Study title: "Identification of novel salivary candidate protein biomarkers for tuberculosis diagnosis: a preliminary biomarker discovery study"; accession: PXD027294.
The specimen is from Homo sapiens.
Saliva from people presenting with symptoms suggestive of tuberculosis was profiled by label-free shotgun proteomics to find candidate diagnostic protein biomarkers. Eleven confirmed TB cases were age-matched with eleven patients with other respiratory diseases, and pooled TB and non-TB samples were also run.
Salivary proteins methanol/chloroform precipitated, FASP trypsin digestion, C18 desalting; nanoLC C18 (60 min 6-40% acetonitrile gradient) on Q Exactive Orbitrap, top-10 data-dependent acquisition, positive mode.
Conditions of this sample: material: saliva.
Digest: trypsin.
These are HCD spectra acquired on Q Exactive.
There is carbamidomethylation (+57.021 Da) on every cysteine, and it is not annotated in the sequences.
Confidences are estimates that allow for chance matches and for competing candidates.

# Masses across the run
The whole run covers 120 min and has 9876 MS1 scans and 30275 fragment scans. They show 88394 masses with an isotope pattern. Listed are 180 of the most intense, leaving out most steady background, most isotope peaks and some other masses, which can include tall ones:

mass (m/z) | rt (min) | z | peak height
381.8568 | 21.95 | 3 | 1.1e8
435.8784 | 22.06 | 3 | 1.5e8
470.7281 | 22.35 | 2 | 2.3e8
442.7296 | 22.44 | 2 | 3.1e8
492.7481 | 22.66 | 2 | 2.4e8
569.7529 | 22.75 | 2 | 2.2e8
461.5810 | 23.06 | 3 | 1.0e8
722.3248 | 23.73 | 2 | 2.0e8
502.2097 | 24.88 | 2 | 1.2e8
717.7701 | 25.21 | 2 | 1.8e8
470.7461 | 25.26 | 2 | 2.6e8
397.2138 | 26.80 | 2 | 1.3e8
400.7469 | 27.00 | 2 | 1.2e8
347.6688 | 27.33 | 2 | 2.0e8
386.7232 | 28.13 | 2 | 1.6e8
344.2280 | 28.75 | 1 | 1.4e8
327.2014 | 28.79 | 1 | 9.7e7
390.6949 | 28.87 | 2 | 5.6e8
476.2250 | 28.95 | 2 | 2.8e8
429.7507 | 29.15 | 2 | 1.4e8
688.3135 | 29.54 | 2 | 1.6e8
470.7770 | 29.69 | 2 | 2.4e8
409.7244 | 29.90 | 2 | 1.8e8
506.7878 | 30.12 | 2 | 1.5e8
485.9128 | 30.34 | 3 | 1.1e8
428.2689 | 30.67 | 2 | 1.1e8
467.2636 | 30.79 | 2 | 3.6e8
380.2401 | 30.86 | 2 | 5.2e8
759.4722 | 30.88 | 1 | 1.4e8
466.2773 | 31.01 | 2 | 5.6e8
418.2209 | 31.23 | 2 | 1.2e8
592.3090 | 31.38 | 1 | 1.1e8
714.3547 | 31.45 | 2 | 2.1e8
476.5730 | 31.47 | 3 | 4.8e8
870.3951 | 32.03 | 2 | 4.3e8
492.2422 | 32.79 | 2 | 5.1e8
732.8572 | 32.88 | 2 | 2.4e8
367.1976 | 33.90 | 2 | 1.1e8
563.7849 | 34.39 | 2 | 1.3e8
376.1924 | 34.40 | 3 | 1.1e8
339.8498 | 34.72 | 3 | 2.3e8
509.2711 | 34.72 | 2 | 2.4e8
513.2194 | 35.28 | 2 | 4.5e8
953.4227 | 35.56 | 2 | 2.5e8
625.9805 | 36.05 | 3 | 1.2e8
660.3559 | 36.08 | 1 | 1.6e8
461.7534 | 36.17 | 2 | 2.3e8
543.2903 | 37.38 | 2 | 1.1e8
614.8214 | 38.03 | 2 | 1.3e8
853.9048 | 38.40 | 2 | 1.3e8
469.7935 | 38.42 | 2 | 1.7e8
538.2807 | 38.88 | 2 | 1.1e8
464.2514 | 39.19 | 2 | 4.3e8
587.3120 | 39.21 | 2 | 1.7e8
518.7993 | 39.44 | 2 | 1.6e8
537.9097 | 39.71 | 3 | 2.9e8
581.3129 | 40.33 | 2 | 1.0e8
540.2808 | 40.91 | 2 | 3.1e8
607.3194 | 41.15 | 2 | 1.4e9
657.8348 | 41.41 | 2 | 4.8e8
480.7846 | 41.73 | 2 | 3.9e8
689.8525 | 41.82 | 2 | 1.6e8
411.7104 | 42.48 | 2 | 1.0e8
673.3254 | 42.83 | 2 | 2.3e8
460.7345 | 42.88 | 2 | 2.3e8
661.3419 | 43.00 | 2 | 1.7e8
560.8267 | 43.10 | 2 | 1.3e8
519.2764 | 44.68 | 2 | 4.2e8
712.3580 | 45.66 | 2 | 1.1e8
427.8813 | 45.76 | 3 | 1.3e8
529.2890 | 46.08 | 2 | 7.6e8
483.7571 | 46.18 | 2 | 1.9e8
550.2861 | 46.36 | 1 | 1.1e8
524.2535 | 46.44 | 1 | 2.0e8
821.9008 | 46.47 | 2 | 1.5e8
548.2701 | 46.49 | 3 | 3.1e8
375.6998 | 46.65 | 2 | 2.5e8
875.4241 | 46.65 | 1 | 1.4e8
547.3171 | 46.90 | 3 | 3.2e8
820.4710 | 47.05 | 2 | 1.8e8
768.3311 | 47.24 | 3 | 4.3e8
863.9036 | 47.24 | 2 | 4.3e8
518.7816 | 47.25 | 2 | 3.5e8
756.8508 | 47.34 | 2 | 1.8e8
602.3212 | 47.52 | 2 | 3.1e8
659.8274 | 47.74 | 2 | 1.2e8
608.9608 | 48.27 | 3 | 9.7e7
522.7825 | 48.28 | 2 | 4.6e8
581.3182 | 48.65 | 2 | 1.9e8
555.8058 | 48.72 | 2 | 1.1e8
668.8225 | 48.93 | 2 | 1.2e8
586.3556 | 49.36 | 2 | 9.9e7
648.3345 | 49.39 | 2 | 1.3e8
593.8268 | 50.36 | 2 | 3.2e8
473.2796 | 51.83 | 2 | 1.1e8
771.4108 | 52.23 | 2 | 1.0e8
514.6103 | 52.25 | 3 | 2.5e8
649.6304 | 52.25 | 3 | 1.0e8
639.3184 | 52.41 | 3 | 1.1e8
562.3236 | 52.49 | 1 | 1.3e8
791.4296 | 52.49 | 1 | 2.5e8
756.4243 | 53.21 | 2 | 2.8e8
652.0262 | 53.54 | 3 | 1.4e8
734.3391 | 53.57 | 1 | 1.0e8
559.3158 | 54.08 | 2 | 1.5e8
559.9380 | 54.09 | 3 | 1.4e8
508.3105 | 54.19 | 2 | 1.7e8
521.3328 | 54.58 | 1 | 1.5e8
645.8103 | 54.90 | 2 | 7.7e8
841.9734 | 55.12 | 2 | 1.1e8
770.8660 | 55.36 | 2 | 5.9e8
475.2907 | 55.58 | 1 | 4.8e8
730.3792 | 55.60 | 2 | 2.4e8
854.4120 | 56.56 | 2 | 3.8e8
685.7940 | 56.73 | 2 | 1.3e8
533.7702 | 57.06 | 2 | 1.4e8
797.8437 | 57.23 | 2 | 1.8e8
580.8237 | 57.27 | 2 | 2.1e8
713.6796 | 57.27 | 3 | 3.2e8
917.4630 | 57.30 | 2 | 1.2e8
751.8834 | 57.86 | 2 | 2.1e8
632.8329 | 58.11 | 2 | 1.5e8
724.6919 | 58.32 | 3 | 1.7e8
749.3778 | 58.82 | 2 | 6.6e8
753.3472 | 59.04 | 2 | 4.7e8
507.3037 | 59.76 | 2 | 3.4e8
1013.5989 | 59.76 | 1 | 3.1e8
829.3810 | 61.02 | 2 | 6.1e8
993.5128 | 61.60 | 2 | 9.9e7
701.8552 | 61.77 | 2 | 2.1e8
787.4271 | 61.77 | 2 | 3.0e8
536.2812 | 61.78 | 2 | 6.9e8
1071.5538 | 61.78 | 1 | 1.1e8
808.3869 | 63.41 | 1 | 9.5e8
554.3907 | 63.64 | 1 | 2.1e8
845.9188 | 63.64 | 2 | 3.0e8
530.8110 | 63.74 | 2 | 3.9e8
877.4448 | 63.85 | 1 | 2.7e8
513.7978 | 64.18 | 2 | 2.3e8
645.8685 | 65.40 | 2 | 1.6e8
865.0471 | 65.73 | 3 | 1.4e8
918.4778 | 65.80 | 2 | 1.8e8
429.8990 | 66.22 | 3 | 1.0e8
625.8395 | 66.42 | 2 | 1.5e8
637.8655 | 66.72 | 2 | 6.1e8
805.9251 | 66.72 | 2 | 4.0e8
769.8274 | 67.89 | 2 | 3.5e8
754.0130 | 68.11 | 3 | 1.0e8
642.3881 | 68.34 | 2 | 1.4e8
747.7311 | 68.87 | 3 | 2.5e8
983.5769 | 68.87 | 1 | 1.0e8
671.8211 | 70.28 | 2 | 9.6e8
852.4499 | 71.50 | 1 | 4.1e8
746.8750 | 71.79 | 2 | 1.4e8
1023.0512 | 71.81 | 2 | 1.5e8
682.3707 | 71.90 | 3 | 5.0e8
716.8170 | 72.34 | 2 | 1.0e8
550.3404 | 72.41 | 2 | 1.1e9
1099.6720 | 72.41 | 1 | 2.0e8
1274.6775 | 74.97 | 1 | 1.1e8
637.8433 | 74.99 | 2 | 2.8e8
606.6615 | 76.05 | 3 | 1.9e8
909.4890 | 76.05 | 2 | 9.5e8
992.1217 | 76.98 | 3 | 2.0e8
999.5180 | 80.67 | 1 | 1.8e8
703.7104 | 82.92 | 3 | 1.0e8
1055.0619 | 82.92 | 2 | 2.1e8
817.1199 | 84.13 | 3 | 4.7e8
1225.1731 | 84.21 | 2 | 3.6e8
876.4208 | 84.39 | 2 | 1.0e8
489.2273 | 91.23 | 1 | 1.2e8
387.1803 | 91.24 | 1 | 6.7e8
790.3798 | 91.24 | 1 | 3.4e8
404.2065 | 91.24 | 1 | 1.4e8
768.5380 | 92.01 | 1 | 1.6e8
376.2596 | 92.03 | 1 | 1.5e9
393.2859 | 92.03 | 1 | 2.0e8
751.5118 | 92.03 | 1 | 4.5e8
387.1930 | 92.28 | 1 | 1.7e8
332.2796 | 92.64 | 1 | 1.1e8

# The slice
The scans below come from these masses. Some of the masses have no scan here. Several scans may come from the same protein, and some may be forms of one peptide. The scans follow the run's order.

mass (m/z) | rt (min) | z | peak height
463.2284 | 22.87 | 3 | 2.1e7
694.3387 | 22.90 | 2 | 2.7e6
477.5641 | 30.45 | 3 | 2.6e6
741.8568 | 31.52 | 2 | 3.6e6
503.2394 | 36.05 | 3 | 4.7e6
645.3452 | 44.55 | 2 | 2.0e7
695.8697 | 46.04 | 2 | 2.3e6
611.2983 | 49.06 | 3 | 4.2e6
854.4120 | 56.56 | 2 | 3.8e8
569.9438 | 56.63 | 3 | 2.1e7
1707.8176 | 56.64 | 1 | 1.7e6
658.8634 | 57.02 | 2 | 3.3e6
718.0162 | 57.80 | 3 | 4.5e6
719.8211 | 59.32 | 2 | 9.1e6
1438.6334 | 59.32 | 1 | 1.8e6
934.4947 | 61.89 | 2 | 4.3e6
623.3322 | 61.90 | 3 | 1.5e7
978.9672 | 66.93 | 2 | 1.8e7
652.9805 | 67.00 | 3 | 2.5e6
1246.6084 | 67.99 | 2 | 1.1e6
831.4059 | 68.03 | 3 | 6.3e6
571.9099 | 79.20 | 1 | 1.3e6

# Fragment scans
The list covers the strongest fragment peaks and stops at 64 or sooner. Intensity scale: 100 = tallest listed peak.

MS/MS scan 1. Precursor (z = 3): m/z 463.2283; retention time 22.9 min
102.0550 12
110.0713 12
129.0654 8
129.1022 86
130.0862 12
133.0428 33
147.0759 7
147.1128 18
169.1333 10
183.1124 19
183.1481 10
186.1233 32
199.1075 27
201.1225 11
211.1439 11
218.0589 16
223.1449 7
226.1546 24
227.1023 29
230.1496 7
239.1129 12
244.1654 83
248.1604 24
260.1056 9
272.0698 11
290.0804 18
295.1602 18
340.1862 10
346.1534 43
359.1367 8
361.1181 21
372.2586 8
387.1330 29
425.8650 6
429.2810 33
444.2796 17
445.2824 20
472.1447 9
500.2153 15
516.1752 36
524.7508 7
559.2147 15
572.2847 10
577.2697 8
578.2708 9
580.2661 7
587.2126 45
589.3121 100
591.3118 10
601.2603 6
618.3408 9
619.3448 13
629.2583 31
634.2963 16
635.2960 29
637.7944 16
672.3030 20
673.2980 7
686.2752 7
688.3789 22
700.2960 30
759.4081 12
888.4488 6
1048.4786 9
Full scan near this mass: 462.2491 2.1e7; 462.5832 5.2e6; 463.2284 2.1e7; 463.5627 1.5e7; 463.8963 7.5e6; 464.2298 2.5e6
Proposed peptide: LPECEAVCGKPK (99%)
Protein: Haptoglobin (HP, P00738) (or a close relative)
Peak labels:
| m/z | ion |
|---|---|
| 102.06 | imm. E |
| 129.10 | y1-18 |
| 130.09 | y1-17 |
| 133.04 | imm. C(cam) |
| 147.11 | y1 |
| 183.15 | a2 |
| 211.14 | b2 |
| 226.15 | y2-18 |
| 244.17 | y2 |
| 295.16 | y5(2+) |
| 340.19 | b3 |
| 346.15 | CGK internal |
| 361.12 | CEA internal |
| 372.26 | y3 |
| 387.13 | PEC internal |
| 429.28 | y4 |
| 500.22 | b4 |
| 516.18 | PECE internal |
| 524.75 | y9(2+) |
| 572.28 | y5-17 |
| 580.27 | y10-18(2+) |
| 587.21 | PECEA internal |
| 589.31 | y5 |
| 601.26 | a5 |
| 629.26 | b5 |
| 637.79 | y11(2+) |
| 672.30 | a6 |
| 686.28 | PECEAV internal |
| 688.38 | y6 |
| 700.30 | b6 |
| 759.41 | y7 |
| 888.45 | y8 |
| 1048.48 | y9 |

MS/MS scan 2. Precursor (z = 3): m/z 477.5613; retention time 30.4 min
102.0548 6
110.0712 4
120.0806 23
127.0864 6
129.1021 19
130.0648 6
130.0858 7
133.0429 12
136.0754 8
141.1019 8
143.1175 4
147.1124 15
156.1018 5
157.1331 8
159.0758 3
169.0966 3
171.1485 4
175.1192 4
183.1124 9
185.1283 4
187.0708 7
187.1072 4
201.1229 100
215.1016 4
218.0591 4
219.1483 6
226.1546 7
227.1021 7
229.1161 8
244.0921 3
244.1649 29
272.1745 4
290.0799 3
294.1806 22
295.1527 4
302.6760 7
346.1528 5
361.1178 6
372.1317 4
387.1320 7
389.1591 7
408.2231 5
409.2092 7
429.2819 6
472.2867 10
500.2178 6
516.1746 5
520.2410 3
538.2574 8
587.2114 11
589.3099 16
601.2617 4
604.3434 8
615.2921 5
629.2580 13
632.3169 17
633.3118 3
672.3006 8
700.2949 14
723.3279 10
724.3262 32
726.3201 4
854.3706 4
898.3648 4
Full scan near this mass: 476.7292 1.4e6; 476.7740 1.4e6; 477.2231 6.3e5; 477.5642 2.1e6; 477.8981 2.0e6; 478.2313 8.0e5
Compared with scan 1, the neutral mass is about 43.00 Da heavier. Shared peaks include scan 1's b4, b5, b6, y1 and y2. Moved by the same mass: that scan's y4 to 472.29, y5 to 632.32.
Proposed peptide: LPECEAVCGK[Carbamyl]PK (90%)
Protein: Haptoglobin (HP, P00738) (or a close relative)
Peak labels:
| m/z | ion |
|---|---|
| 102.05 | imm. E |
| 129.10 | y1-18 |
| 130.09 | y1-17 |
| 133.04 | imm. C(cam) |
| 147.11 | y1 |
| 226.15 | y2-18 |
| 244.16 | y2 |
| 472.29 | y4 |
| 500.22 | b4 |
| 601.26 | a5 |
| 615.29 | y5-17 |
| 629.26 | b5 |
| 632.32 | y5 |
| 672.30 | a6 |
| 700.29 | b6 |

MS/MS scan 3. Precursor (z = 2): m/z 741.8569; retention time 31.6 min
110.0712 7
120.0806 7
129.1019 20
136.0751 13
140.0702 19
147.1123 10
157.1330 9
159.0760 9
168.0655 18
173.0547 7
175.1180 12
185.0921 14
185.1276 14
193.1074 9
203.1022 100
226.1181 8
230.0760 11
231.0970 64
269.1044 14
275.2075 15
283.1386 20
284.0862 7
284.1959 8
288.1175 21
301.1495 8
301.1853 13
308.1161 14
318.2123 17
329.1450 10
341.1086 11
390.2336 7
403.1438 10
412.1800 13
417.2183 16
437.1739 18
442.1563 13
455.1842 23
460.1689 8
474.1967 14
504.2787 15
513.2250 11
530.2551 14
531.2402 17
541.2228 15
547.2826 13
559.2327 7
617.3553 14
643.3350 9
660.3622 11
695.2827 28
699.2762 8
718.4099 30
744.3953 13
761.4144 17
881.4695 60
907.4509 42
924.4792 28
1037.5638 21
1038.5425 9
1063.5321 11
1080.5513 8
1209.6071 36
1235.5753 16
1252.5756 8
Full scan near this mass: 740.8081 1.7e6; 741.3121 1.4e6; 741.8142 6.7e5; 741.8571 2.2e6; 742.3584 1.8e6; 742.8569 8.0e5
Proposed peptide: TEGDGVYTLNDK[Carbamyl]K (80%); or other (20%)
Protein: Haptoglobin (HP, P00738) (or a close relative), if the peptide is right
Peak labels:
| m/z | ion |
|---|---|
| 129.10 | y1-18 |
| 136.08 | imm. Y |
| 147.11 | y1 |
| 173.05 | GD internal |
| 203.10 | a2 |
| 230.08 | ND internal |
| 231.10 | b2 |
| 288.12 | b3 |
| 301.19 | y2-17 |
| 318.21 | y2 |
| 329.15 | GDGV internal |
| 403.14 | b4 |
| 442.16 | b5-18 |
| 460.17 | b5 |
| 530.26 | y4-17 |
| 531.24 | a6 |
| 541.22 | b6-18 |
| 547.28 | y4 |
| 559.23 | b6 |
| 643.34 | y5-17 |
| 660.36 | y5 |
| 744.40 | y6-17 |
| 761.41 | y6 |
| 907.45 | y7-17 |
| 924.48 | y7 |
| 1063.53 | y9-17 |
| 1080.55 | y9 |
| 1235.58 | y11-17 |

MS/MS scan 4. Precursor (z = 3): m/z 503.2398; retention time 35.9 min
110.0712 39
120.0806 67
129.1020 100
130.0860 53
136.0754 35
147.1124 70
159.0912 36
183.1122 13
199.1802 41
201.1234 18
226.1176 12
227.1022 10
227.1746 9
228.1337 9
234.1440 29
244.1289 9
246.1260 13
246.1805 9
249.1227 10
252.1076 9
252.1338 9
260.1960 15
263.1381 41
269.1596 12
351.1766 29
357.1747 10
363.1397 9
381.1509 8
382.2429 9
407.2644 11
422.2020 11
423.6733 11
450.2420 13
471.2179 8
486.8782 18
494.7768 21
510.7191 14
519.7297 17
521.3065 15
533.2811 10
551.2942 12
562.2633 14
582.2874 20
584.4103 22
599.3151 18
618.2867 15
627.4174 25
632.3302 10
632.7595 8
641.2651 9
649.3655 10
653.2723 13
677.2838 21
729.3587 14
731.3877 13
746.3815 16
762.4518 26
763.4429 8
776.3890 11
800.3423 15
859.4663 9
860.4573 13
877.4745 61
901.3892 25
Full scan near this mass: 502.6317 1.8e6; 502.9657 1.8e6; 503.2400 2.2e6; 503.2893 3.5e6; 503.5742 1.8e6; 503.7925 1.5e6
Proposed peptide: ILNEHTFCAGMSK (99%)
Protein: Haptoglobin (HP, P00738)
Peak labels:
| m/z | ion |
|---|---|
| 110.07 | imm. H |
| 120.08 | imm. F |
| 129.10 | y1-18 |
| 130.09 | y1-17 |
| 147.11 | y1 |
| 199.18 | a2 |
| 227.17 | b2 |
| 234.14 | y2 |
| 357.17 | LNE internal |
| 363.14 | NEH-18 internal |
| 381.15 | NEH internal |
| 422.20 | y4 |
| 510.72 | y9-18(2+) |
| 519.73 | y9(2+) |
| 632.76 | y11-17(2+) |
| 641.27 | y11(2+) |
| 653.27 | y6 |
| 800.34 | y7 |
| 901.39 | y8 |

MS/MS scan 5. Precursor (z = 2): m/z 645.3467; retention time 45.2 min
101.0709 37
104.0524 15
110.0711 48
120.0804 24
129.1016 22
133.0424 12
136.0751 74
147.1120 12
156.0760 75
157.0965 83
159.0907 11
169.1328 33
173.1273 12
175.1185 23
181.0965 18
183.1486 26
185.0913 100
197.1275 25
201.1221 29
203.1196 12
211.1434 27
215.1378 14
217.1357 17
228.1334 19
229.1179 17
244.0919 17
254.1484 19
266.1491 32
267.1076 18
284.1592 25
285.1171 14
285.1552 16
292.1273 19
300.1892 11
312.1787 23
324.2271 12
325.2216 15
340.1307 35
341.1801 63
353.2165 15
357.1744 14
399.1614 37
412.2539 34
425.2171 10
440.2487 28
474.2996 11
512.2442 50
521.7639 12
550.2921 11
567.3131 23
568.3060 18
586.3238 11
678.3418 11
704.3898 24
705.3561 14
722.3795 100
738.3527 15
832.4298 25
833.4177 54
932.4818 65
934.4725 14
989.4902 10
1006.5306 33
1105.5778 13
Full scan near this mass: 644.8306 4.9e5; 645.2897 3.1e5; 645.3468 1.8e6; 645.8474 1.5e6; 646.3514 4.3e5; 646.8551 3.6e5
Proposed peptide: SPVGVQPILNEH (99%)
Protein: Haptoglobin (HP, P00738) (or a close relative)
Peak labels:
| m/z | ion |
|---|---|
| 101.07 | imm. Q |
| 110.07 | imm. H |
| 156.08 | y1 |
| 157.10 | a2 |
| 169.13 | PV-28 internal |
| 183.15 | PI-28 internal |
| 185.09 | b2 |
| 197.13 | PV internal |
| 211.14 | PI internal |
| 228.13 | VQ internal |
| 244.09 | NE internal |
| 254.15 | PVG internal |
| 266.15 | b3-18 |
| 267.11 | y2-18 |
| 284.16 | b3 |
| 285.12 | y2 |
| 285.16 | GVQ internal |
| 324.23 | PIL internal |
| 341.18 | b4 |
| 353.22 | PVGV internal |
| 357.17 | LNE internal |
| 399.16 | y3 |
| 412.25 | a5 |
| 440.25 | b5 |
| 512.24 | y4 |
| 550.29 | b6-18 |
| 567.31 | PILNE internal |
| 568.31 | b6 |
| 705.36 | y6-17 |
| 722.38 | y6 |
| 832.43 | y7-18 |
| 833.42 | y7-17 |
| 932.48 | y8-17 |
| 1006.53 | y9 |

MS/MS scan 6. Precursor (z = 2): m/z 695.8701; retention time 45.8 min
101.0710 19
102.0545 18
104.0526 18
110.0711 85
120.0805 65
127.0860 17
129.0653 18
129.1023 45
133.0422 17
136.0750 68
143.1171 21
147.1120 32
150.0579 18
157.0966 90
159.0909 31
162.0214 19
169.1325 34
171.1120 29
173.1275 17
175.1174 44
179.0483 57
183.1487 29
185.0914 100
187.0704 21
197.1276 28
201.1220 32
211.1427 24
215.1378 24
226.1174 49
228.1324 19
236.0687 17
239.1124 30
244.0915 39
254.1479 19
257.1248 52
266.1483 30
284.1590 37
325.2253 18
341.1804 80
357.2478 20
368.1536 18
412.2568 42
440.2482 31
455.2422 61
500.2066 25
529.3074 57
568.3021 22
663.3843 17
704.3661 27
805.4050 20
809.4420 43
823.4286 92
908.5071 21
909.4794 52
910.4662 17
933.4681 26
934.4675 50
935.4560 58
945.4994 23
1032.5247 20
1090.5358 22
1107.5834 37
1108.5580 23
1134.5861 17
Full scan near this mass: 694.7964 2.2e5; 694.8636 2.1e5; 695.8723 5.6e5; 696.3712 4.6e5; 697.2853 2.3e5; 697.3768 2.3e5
Relative to scan 5, the neutral mass is about 101.05 Da heavier. Shared peaks include that scan's b2, b3, b4, b5 and b6. Moved by the same mass: scan 5's y1 to 257.12 (y2 here), y3 to 500.21 (y4 here), y6 to 823.43 (y7 here), y9 to 1107.58 (y10 here).
Proposed peptide: SPVGVQPILNEHT (99%)
Protein: Haptoglobin (HP, P00738) (or a close relative)
Peak labels:
| m/z | ion |
|---|---|
| 101.07 | imm. Q |
| 102.05 | y1-18 |
| 110.07 | imm. H |
| 157.10 | a2 |
| 185.09 | b2 |
| 239.11 | y2-18 |
| 254.15 | PVG internal |
| 257.12 | y2 |
| 266.15 | b3-18 |
| 284.16 | b3 |
| 341.18 | b4 |
| 368.15 | y3-18 |
| 412.26 | a5 |
| 440.25 | b5 |
| 500.21 | y4 |
| 568.30 | b6 |
| 704.37 | PILNEH internal |
| 823.43 | y7 |
| 933.47 | y8-18 |
| 934.47 | y8-17 |
| 1090.54 | y10-17 |
| 1107.58 | y10 |

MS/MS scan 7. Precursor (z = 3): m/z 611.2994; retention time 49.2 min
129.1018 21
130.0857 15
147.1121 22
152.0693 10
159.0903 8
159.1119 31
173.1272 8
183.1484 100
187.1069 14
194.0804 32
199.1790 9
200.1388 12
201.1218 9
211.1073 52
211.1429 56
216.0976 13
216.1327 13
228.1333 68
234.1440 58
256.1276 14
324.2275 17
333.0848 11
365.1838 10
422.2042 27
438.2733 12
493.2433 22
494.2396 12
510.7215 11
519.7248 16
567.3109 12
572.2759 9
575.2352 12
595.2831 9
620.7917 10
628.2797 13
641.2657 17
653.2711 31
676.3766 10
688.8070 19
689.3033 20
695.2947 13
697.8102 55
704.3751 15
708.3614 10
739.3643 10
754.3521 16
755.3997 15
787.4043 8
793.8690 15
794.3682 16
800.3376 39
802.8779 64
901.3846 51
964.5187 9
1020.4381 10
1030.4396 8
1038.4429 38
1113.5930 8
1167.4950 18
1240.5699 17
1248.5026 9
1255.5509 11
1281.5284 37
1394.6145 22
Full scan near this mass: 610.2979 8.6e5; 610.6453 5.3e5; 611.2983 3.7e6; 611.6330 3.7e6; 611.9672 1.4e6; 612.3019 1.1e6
Relative to scan 4, the neutral mass is about 324.18 Da heavier. The peaks in common include scan 4's y1, y2, y4, y6, y7, y8, y9(2+) and y11(2+).
Proposed peptide: VQPILNEHTFCAGMSK (99%)
Protein: Haptoglobin (HP, P00738)
Peak labels:
| m/z | ion |
|---|---|
| 129.10 | y1-18 |
| 130.09 | y1-17 |
| 147.11 | y1 |
| 183.15 | PI-28 internal |
| 200.14 | a2 |
| 211.11 | b2-17 |
| 211.14 | PI internal |
| 216.13 | y2-18 |
| 228.13 | b2 |
| 234.14 | y2 |
| 324.23 | PIL internal |
| 365.18 | y3 |
| 422.20 | y4 |
| 438.27 | b4 |
| 493.24 | y5 |
| 510.72 | y9-18(2+) |
| 519.72 | y9(2+) |
| 567.31 | PILNE internal |
| 641.27 | y11(2+) |
| 653.27 | y6 |
| 688.81 | y12-18(2+) |
| 689.30 | y12-17(2+) |
| 697.81 | y12(2+) |
| 754.35 | y13(2+) |
| 793.87 | y14-18(2+) |
| 794.37 | y14-17(2+) |
| 800.34 | y7 |
| 802.88 | y14(2+) |
| 901.38 | y8 |
| 1020.44 | y9-18 |
| 1038.44 | y9 |
| 1167.50 | y10 |
| 1281.53 | y11 |
| 1394.61 | y12 |

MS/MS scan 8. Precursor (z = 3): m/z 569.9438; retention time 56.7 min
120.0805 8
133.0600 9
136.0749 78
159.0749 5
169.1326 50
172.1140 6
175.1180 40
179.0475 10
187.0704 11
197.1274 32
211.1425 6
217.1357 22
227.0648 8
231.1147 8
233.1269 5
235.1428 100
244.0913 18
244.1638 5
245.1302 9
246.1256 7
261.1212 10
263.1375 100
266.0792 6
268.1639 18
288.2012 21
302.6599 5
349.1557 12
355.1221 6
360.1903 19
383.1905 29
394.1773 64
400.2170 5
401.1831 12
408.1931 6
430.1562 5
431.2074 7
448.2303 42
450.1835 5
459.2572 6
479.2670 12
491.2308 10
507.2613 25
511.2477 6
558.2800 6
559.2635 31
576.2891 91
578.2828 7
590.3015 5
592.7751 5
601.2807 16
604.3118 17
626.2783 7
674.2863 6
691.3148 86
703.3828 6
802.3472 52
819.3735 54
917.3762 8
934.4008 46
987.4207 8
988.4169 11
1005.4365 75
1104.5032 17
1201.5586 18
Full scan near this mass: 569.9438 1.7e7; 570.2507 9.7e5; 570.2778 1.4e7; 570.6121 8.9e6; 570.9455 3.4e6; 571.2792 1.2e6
Proposed peptide: YVMLPVADQDQCIR (99%)
Protein: Haptoglobin (HP, P00738)
Peak labels:
| m/z | ion |
|---|---|
| 136.07 | imm. Y |
| 159.07 | AD-28 internal |
| 169.13 | PV-28 internal |
| 175.12 | y1 |
| 187.07 | AD internal |
| 197.13 | PV internal |
| 211.14 | LP internal |
| 231.11 | VM internal |
| 235.14 | a2 |
| 244.09 | DQ internal |
| 245.13 | b2-18 |
| 263.14 | b2 |
| 268.16 | PVA internal |
| 288.20 | y2 |
| 383.19 | PVAD internal |
| 394.18 | b3 |
| 401.18 | y6-18(2+) |
| 430.16 | ADQD internal |
| 431.21 | y3-17 |
| 448.23 | y3 |
| 479.27 | a4 |
| 507.26 | b4 |
| 511.25 | PVADQ internal |
| 558.28 | y4-18 |
| 559.26 | y4-17 |
| 576.29 | y4 |
| 601.28 | y10(2+) |
| 604.31 | b5 |
| 626.28 | PVADQD internal |
| 674.29 | y5-17 |
| 691.31 | y5 |
| 703.38 | b6 |
| 802.35 | y6-17 |
| 819.37 | y6 |
| 917.38 | y7-17 |
| 934.40 | y7 |
| 987.42 | y8-18 |
| 988.42 | y8-17 |
| 1005.44 | y8 |
| 1104.50 | y9 |
| 1201.56 | y10 |

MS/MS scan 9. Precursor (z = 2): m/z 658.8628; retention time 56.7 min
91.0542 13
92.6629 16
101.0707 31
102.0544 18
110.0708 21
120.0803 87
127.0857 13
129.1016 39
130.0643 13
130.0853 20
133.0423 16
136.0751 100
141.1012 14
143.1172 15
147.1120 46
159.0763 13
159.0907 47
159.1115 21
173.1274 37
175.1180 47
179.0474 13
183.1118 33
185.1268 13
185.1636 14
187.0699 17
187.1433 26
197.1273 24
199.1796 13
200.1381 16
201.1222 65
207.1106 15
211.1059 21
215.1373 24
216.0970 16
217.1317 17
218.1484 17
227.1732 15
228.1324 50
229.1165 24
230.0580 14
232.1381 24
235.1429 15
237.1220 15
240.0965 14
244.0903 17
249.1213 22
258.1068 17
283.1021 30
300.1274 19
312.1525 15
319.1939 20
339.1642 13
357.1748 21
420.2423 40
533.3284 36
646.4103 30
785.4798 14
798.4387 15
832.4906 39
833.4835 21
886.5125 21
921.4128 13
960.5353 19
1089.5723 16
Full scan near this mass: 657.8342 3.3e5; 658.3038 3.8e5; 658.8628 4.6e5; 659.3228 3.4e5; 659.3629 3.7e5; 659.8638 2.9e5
Proposed peptide: INEQWLLTTAK (99%)
Protein: Haptoglobin (HP, P00738) (or a close relative)
Peak labels:
| m/z | ion |
|---|---|
| 101.07 | imm. Q |
| 102.05 | imm. E |
| 129.10 | y1-18 |
| 130.09 | y1-17 |
| 147.11 | y1 |
| 159.09 | imm. W |
| 200.14 | a2 |
| 201.12 | y2-17 |
| 211.11 | b2-17 |
| 218.15 | y2 |
| 228.13 | b2 |
| 319.19 | y3 |
| 339.16 | b3-18 |
| 357.17 | b3 |
| 420.24 | y4 |
| 533.33 | y5 |
| 646.41 | y6 |
| 832.49 | y7 |
| 960.54 | y8 |
| 1089.57 | y9 |

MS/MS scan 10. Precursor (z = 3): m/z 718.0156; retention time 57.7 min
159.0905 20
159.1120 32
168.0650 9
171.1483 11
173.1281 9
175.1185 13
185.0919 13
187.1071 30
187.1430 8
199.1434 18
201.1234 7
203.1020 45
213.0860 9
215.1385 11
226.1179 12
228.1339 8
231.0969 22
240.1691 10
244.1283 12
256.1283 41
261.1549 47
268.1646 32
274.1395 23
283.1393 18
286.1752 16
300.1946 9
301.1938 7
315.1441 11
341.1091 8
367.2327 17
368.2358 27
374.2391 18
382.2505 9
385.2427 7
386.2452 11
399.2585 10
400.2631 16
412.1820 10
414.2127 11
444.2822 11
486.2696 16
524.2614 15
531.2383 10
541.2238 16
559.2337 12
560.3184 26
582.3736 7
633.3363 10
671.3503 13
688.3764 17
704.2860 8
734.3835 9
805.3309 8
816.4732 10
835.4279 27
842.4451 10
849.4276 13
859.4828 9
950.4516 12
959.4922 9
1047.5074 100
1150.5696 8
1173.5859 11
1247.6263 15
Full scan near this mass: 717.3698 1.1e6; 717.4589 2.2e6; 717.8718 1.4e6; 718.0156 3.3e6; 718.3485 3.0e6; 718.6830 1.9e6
Proposed peptide: TEGDGVYTLNNEK[Carbamyl]QWINK (40%); or other (60%)
Protein: Haptoglobin (HP, P00738), if the peptide is right
Peak labels:
| m/z | ion |
|---|---|
| 159.09 | imm. W |
| 203.10 | a2 |
| 213.09 | b2-18 |
| 231.10 | b2 |
| 244.13 | y2-17 |
| 261.15 | y2 |
| 374.24 | y3 |
| 414.21 | WIN internal |
| 531.24 | a6 |
| 541.22 | b6-18 |
| 559.23 | b6 |
| 560.32 | y4 |
| 671.35 | y5-17 |
| 688.38 | y5 |
| 704.29 | b7-18 |
| 805.33 | b8-18 |
| 842.45 | y6-17 |
| 859.48 | y6 |

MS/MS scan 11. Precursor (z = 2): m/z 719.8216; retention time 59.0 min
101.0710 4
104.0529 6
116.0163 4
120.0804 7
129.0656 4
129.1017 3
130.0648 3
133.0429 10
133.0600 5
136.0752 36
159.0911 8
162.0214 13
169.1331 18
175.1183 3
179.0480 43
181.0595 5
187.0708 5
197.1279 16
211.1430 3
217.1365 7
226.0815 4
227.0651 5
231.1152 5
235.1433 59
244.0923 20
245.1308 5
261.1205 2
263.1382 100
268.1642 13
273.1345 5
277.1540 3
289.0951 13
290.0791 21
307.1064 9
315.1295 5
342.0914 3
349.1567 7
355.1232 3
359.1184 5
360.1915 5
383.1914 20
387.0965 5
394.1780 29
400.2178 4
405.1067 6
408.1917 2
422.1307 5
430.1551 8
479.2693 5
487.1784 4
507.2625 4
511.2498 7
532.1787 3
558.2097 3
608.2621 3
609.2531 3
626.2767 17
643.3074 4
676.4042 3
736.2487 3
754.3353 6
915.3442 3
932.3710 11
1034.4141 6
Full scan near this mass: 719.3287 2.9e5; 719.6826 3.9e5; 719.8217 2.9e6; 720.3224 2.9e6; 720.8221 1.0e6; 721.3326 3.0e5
Against scan 8, the neutral mass is about 269.18 Da lighter. Recurring here: scan 8's b2, b3 and b4. Moved by the same mass: scan 8's y3 to 179.05 (y1 here), y4 to 307.11 (y2 here), y5 to 422.13 (y3 here), y8 to 736.25 (y6 here), y10 to 932.37 (y8 here).
Proposed peptide: YVMLPVADQDQC (99%)
Protein: Haptoglobin (HP, P00738)
Peak labels:
| m/z | ion |
|---|---|
| 101.07 | imm. Q |
| 104.05 | imm. M |
| 133.04 | imm. C(cam) |
| 136.08 | imm. Y |
| 169.13 | PV-28 internal |
| 179.05 | y1 |
| 187.07 | AD internal |
| 197.13 | PV internal |
| 211.14 | LP internal |
| 231.12 | VM internal |
| 235.14 | a2 |
| 244.09 | DQ internal |
| 245.13 | b2-18 |
| 263.14 | b2 |
| 268.16 | PVA internal |
| 289.10 | y2-18 |
| 290.08 | y2-17 |
| 307.11 | y2 |
| 315.13 | ADQ internal |
| 359.12 | DQD internal |
| 383.19 | PVAD internal |
| 394.18 | b3 |
| 405.11 | y3-17 |
| 422.13 | y3 |
| 430.16 | ADQD internal |
| 479.27 | a4 |
| 487.18 | DQDQ internal |
| 507.26 | b4 |
| 511.25 | PVADQ internal |
| 532.18 | y4-18 |
| 626.28 | PVADQD internal |
| 736.25 | y6 |
| 915.34 | y8-17 |
| 932.37 | y8 |

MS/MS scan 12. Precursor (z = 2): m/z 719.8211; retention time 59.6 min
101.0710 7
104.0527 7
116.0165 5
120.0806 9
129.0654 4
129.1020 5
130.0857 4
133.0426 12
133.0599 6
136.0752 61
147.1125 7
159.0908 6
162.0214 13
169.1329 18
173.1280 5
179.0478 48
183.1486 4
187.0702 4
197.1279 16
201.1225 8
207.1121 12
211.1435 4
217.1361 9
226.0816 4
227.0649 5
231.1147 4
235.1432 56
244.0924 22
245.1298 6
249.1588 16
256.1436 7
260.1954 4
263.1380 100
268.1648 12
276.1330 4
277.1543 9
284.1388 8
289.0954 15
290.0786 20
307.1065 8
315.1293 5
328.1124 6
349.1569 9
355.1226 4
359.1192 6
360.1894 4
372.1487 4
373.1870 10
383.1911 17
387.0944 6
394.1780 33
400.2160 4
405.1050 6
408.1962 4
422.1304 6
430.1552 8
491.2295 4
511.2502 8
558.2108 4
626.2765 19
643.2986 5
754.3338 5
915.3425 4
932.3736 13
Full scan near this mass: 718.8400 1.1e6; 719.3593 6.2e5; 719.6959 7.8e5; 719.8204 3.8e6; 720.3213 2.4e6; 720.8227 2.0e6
Same precursor as scan 11. Shared peaks include that scan's b2, b3, y1, y2, y3 and y8.
Proposed peptide: YVMLPVADQDQC (99%)
Protein: Haptoglobin (HP, P00738)
Peak labels:
| m/z | ion |
|---|---|
| 101.07 | imm. Q |
| 104.05 | imm. M |
| 133.04 | imm. C(cam) |
| 136.08 | imm. Y |
| 169.13 | PV-28 internal |
| 179.05 | y1 |
| 183.15 | LP-28 internal |
| 187.07 | AD internal |
| 197.13 | PV internal |
| 211.14 | LP internal |
| 231.11 | VM internal |
| 235.14 | a2 |
| 244.09 | DQ internal |
| 245.13 | b2-18 |
| 263.14 | b2 |
| 268.16 | PVA internal |
| 289.10 | y2-18 |
| 290.08 | y2-17 |
| 307.11 | y2 |
| 315.13 | ADQ internal |
| 359.12 | DQD internal |
| 372.15 | QDQ internal |
| 383.19 | PVAD internal |
| 394.18 | b3 |
| 405.11 | y3-17 |
| 422.13 | y3 |
| 430.16 | ADQD internal |
| 511.25 | PVADQ internal |
| 626.28 | PVADQD internal |
| 915.34 | y8-17 |
| 932.37 | y8 |

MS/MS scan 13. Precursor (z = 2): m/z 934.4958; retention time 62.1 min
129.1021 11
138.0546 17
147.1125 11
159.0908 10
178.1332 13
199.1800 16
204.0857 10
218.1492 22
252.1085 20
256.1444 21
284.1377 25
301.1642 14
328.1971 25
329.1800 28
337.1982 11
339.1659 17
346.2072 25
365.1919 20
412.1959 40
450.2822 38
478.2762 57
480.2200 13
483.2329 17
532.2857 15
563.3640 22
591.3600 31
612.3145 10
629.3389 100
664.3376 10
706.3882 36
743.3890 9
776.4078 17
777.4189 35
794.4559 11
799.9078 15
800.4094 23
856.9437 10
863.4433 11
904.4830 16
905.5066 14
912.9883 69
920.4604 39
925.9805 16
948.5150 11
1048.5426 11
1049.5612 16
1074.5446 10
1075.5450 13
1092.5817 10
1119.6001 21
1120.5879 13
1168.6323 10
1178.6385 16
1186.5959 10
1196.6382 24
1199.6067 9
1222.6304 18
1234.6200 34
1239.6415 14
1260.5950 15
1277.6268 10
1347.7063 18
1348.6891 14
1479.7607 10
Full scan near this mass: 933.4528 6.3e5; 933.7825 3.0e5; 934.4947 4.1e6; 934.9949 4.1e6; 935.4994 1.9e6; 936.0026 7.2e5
Proposed peptide: ILGGHLDAK[Carbamyl]GSFPWQAK (90%)
Protein: Haptoglobin (HP, P00738) (or a close relative)
Peak labels:
| m/z | ion |
|---|---|
| 129.10 | y1-18 |
| 147.11 | y1 |
| 159.09 | imm. W |
| 199.18 | a2 |
| 218.15 | y2 |
| 252.11 | GGH internal |
| 256.14 | PW-28 internal |
| 284.14 | PW internal |
| 328.20 | y3-18 |
| 329.18 | y3-17 |
| 346.21 | y3 |
| 365.19 | LGGH internal |
| 412.20 | PWQ internal |
| 450.28 | a5 |
| 478.28 | b5 |
| 483.23 | PWQA internal |
| 532.29 | y4 |
| 563.36 | a6 |
| 591.36 | b6 |
| 612.31 | y5-17 |
| 629.34 | y5 |
| 706.39 | b7 |
| 776.41 | y6 |
| 777.42 | b8 |
| 863.44 | y7 |
| 920.46 | y8 |
| 925.98 | parent-17(2+) |
| 948.52 | b9 |
| 1074.54 | y9-17 |
| 1075.55 | b11-17 |
| 1092.58 | b11 |
| 1222.63 | b12-17 |
| 1239.64 | b12 |
| 1260.60 | y11-17 |
| 1277.63 | y11 |

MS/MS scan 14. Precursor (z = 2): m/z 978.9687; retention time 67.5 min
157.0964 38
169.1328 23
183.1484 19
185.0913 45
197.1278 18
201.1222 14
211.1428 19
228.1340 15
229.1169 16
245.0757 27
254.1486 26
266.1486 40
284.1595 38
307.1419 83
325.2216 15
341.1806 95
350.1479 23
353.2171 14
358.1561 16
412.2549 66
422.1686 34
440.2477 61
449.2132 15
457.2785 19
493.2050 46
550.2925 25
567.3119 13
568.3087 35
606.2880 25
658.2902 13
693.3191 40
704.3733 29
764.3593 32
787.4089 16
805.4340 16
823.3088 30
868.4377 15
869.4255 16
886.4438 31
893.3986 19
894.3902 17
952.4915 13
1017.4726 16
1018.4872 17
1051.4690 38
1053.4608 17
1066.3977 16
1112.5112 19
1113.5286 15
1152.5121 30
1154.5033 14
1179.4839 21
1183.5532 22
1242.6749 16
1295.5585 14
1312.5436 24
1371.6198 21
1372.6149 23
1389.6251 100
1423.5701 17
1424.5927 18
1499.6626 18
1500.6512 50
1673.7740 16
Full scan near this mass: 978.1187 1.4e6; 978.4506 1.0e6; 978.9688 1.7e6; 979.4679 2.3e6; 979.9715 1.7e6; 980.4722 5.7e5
Against scan 6, this peptide measures about 566.20 Da heavier. The peaks in common include that scan's b2, b3, b4, b5 and b6. Moved by the same mass: scan 6's y2 to 823.31 (y7 here), y4 to 1066.40 (y9 here), y7 to 1389.63 (y12 here), y10 to 1673.77 (y15 here).
Proposed peptide: SPVGVQPILNEHTFCAGM (90%)
Protein: Haptoglobin (HP, P00738)
Peak labels:
| m/z | ion |
|---|---|
| 157.10 | a2 |
| 185.09 | b2 |
| 254.15 | PVG internal |
| 266.15 | b3-18 |
| 284.16 | b3 |
| 341.18 | b4 |
| 353.22 | PVGV internal |
| 412.25 | a5 |
| 440.25 | b5 |
| 550.29 | b6-18 |
| 567.31 | PILNE internal |
| 568.31 | b6 |
| 704.37 | PILNEH internal |
| 823.31 | y7 |
| 1066.40 | y9 |
| 1179.48 | y10 |
| 1371.62 | y12-18 |
| 1372.61 | y12-18+i |
| 1389.63 | y12 |
| 1499.66 | y13-18 |
| 1500.65 | y13-17 |
| 1673.77 | y15 |

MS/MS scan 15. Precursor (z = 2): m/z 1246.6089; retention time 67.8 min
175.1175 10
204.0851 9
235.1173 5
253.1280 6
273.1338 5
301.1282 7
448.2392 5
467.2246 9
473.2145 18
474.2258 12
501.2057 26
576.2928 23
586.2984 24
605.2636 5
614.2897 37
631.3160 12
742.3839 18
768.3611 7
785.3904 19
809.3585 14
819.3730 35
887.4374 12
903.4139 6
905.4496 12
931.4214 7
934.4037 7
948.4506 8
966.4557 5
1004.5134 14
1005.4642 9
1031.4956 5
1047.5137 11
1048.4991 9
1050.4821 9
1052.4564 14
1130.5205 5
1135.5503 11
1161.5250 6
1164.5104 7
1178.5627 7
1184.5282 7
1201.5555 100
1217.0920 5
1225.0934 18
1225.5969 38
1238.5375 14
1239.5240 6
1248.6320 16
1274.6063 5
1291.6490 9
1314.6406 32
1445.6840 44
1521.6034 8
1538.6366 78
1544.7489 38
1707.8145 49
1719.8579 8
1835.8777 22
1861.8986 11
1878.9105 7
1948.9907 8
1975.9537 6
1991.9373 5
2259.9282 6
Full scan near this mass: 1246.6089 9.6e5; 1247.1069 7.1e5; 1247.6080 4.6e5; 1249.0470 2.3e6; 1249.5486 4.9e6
Compared with scan 8, the neutral mass is about 784.39 Da heavier. The peaks in common include that scan's y1, y4, y6, y7 and y10. Moved by the same mass: scan 8's b2 to 1047.51 (b8 here), b3 to 1178.56 (b9 here), b4 to 1291.65 (b10 here).
Proposed peptide: FTDHLK[Carbamyl]YVMLPVADQDQCIR (90%)
Protein: Haptoglobin (HP, P00738)
Peak labels:
| m/z | ion |
|---|---|
| 175.12 | y1 |
| 467.22 | TDHL internal |
| 473.21 | a4 |
| 501.21 | b4 |
| 576.29 | y4 |
| 586.30 | a5 |
| 614.29 | b5 |
| 768.36 | b6-17 |
| 785.39 | b6 |
| 819.37 | y6 |
| 931.42 | b7-17 |
| 934.40 | y7 |
| 948.45 | b7 |
| 1047.51 | b8 |
| 1161.53 | b9-17 |
| 1178.56 | b9 |
| 1184.53 | y10-17 |
| 1201.56 | y10 |
| 1274.61 | b10-17 |
| 1291.65 | b10 |
| 1314.64 | y11 |
| 1445.68 | y12 |
| 1544.75 | y13 |
| 1707.81 | y14 |
| 1861.90 | y15-17 |
| 1878.91 | y15 |

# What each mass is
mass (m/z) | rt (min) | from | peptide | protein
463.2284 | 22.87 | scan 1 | LPECEAVCGKPK | HP (or a close relative)
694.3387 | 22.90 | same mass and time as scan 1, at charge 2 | LPECEAVCGKPK | HP (or a close relative)
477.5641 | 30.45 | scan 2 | LPECEAVCGK[Carbamyl]PK | HP (or a close relative)
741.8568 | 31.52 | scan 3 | TEGDGVYTLNDK[Carbamyl]K (uncertain) | HP (or a close relative), if the peptide is right
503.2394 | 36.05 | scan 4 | ILNEHTFCAGMSK | HP
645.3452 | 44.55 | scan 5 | SPVGVQPILNEH | HP (or a close relative)
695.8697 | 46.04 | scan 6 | SPVGVQPILNEHT | HP (or a close relative)
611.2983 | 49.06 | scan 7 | VQPILNEHTFCAGMSK | HP
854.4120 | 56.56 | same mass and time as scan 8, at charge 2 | YVMLPVADQDQCIR | HP
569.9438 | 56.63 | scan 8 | YVMLPVADQDQCIR | HP
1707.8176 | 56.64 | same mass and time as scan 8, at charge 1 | YVMLPVADQDQCIR | HP
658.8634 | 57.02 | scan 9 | INEQWLLTTAK | HP (or a close relative)
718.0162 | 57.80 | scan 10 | TEGDGVYTLNNEK[Carbamyl]QWINK (only a guess) | HP, if the peptide is right
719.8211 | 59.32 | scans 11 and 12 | YVMLPVADQDQC | HP
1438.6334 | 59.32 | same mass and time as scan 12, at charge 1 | YVMLPVADQDQC | HP
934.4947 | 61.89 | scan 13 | ILGGHLDAK[Carbamyl]GSFPWQAK | HP (or a close relative)
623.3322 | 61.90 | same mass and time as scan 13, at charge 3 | ILGGHLDAK[Carbamyl]GSFPWQAK | HP (or a close relative)
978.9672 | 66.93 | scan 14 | SPVGVQPILNEHTFCAGM | HP
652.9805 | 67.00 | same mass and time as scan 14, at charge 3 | SPVGVQPILNEHTFCAGM | HP
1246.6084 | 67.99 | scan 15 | FTDHLK[Carbamyl]YVMLPVADQDQCIR | HP
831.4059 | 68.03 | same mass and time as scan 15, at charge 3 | FTDHLK[Carbamyl]YVMLPVADQDQCIR | HP
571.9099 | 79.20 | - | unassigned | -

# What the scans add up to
- Scans 1, 2, 4, 5, 6, 7, 8, 9, 11, 12, 13, 14 and 15: 11 peptides of Haptoglobin (HP, P00738). These scans cover residues 142-153, 162-178, 192-202, 292-311 and 326-345 of its 406 residues. 5 of the peptides could also come from a close relative. Scans 3 and 10 may belong here too.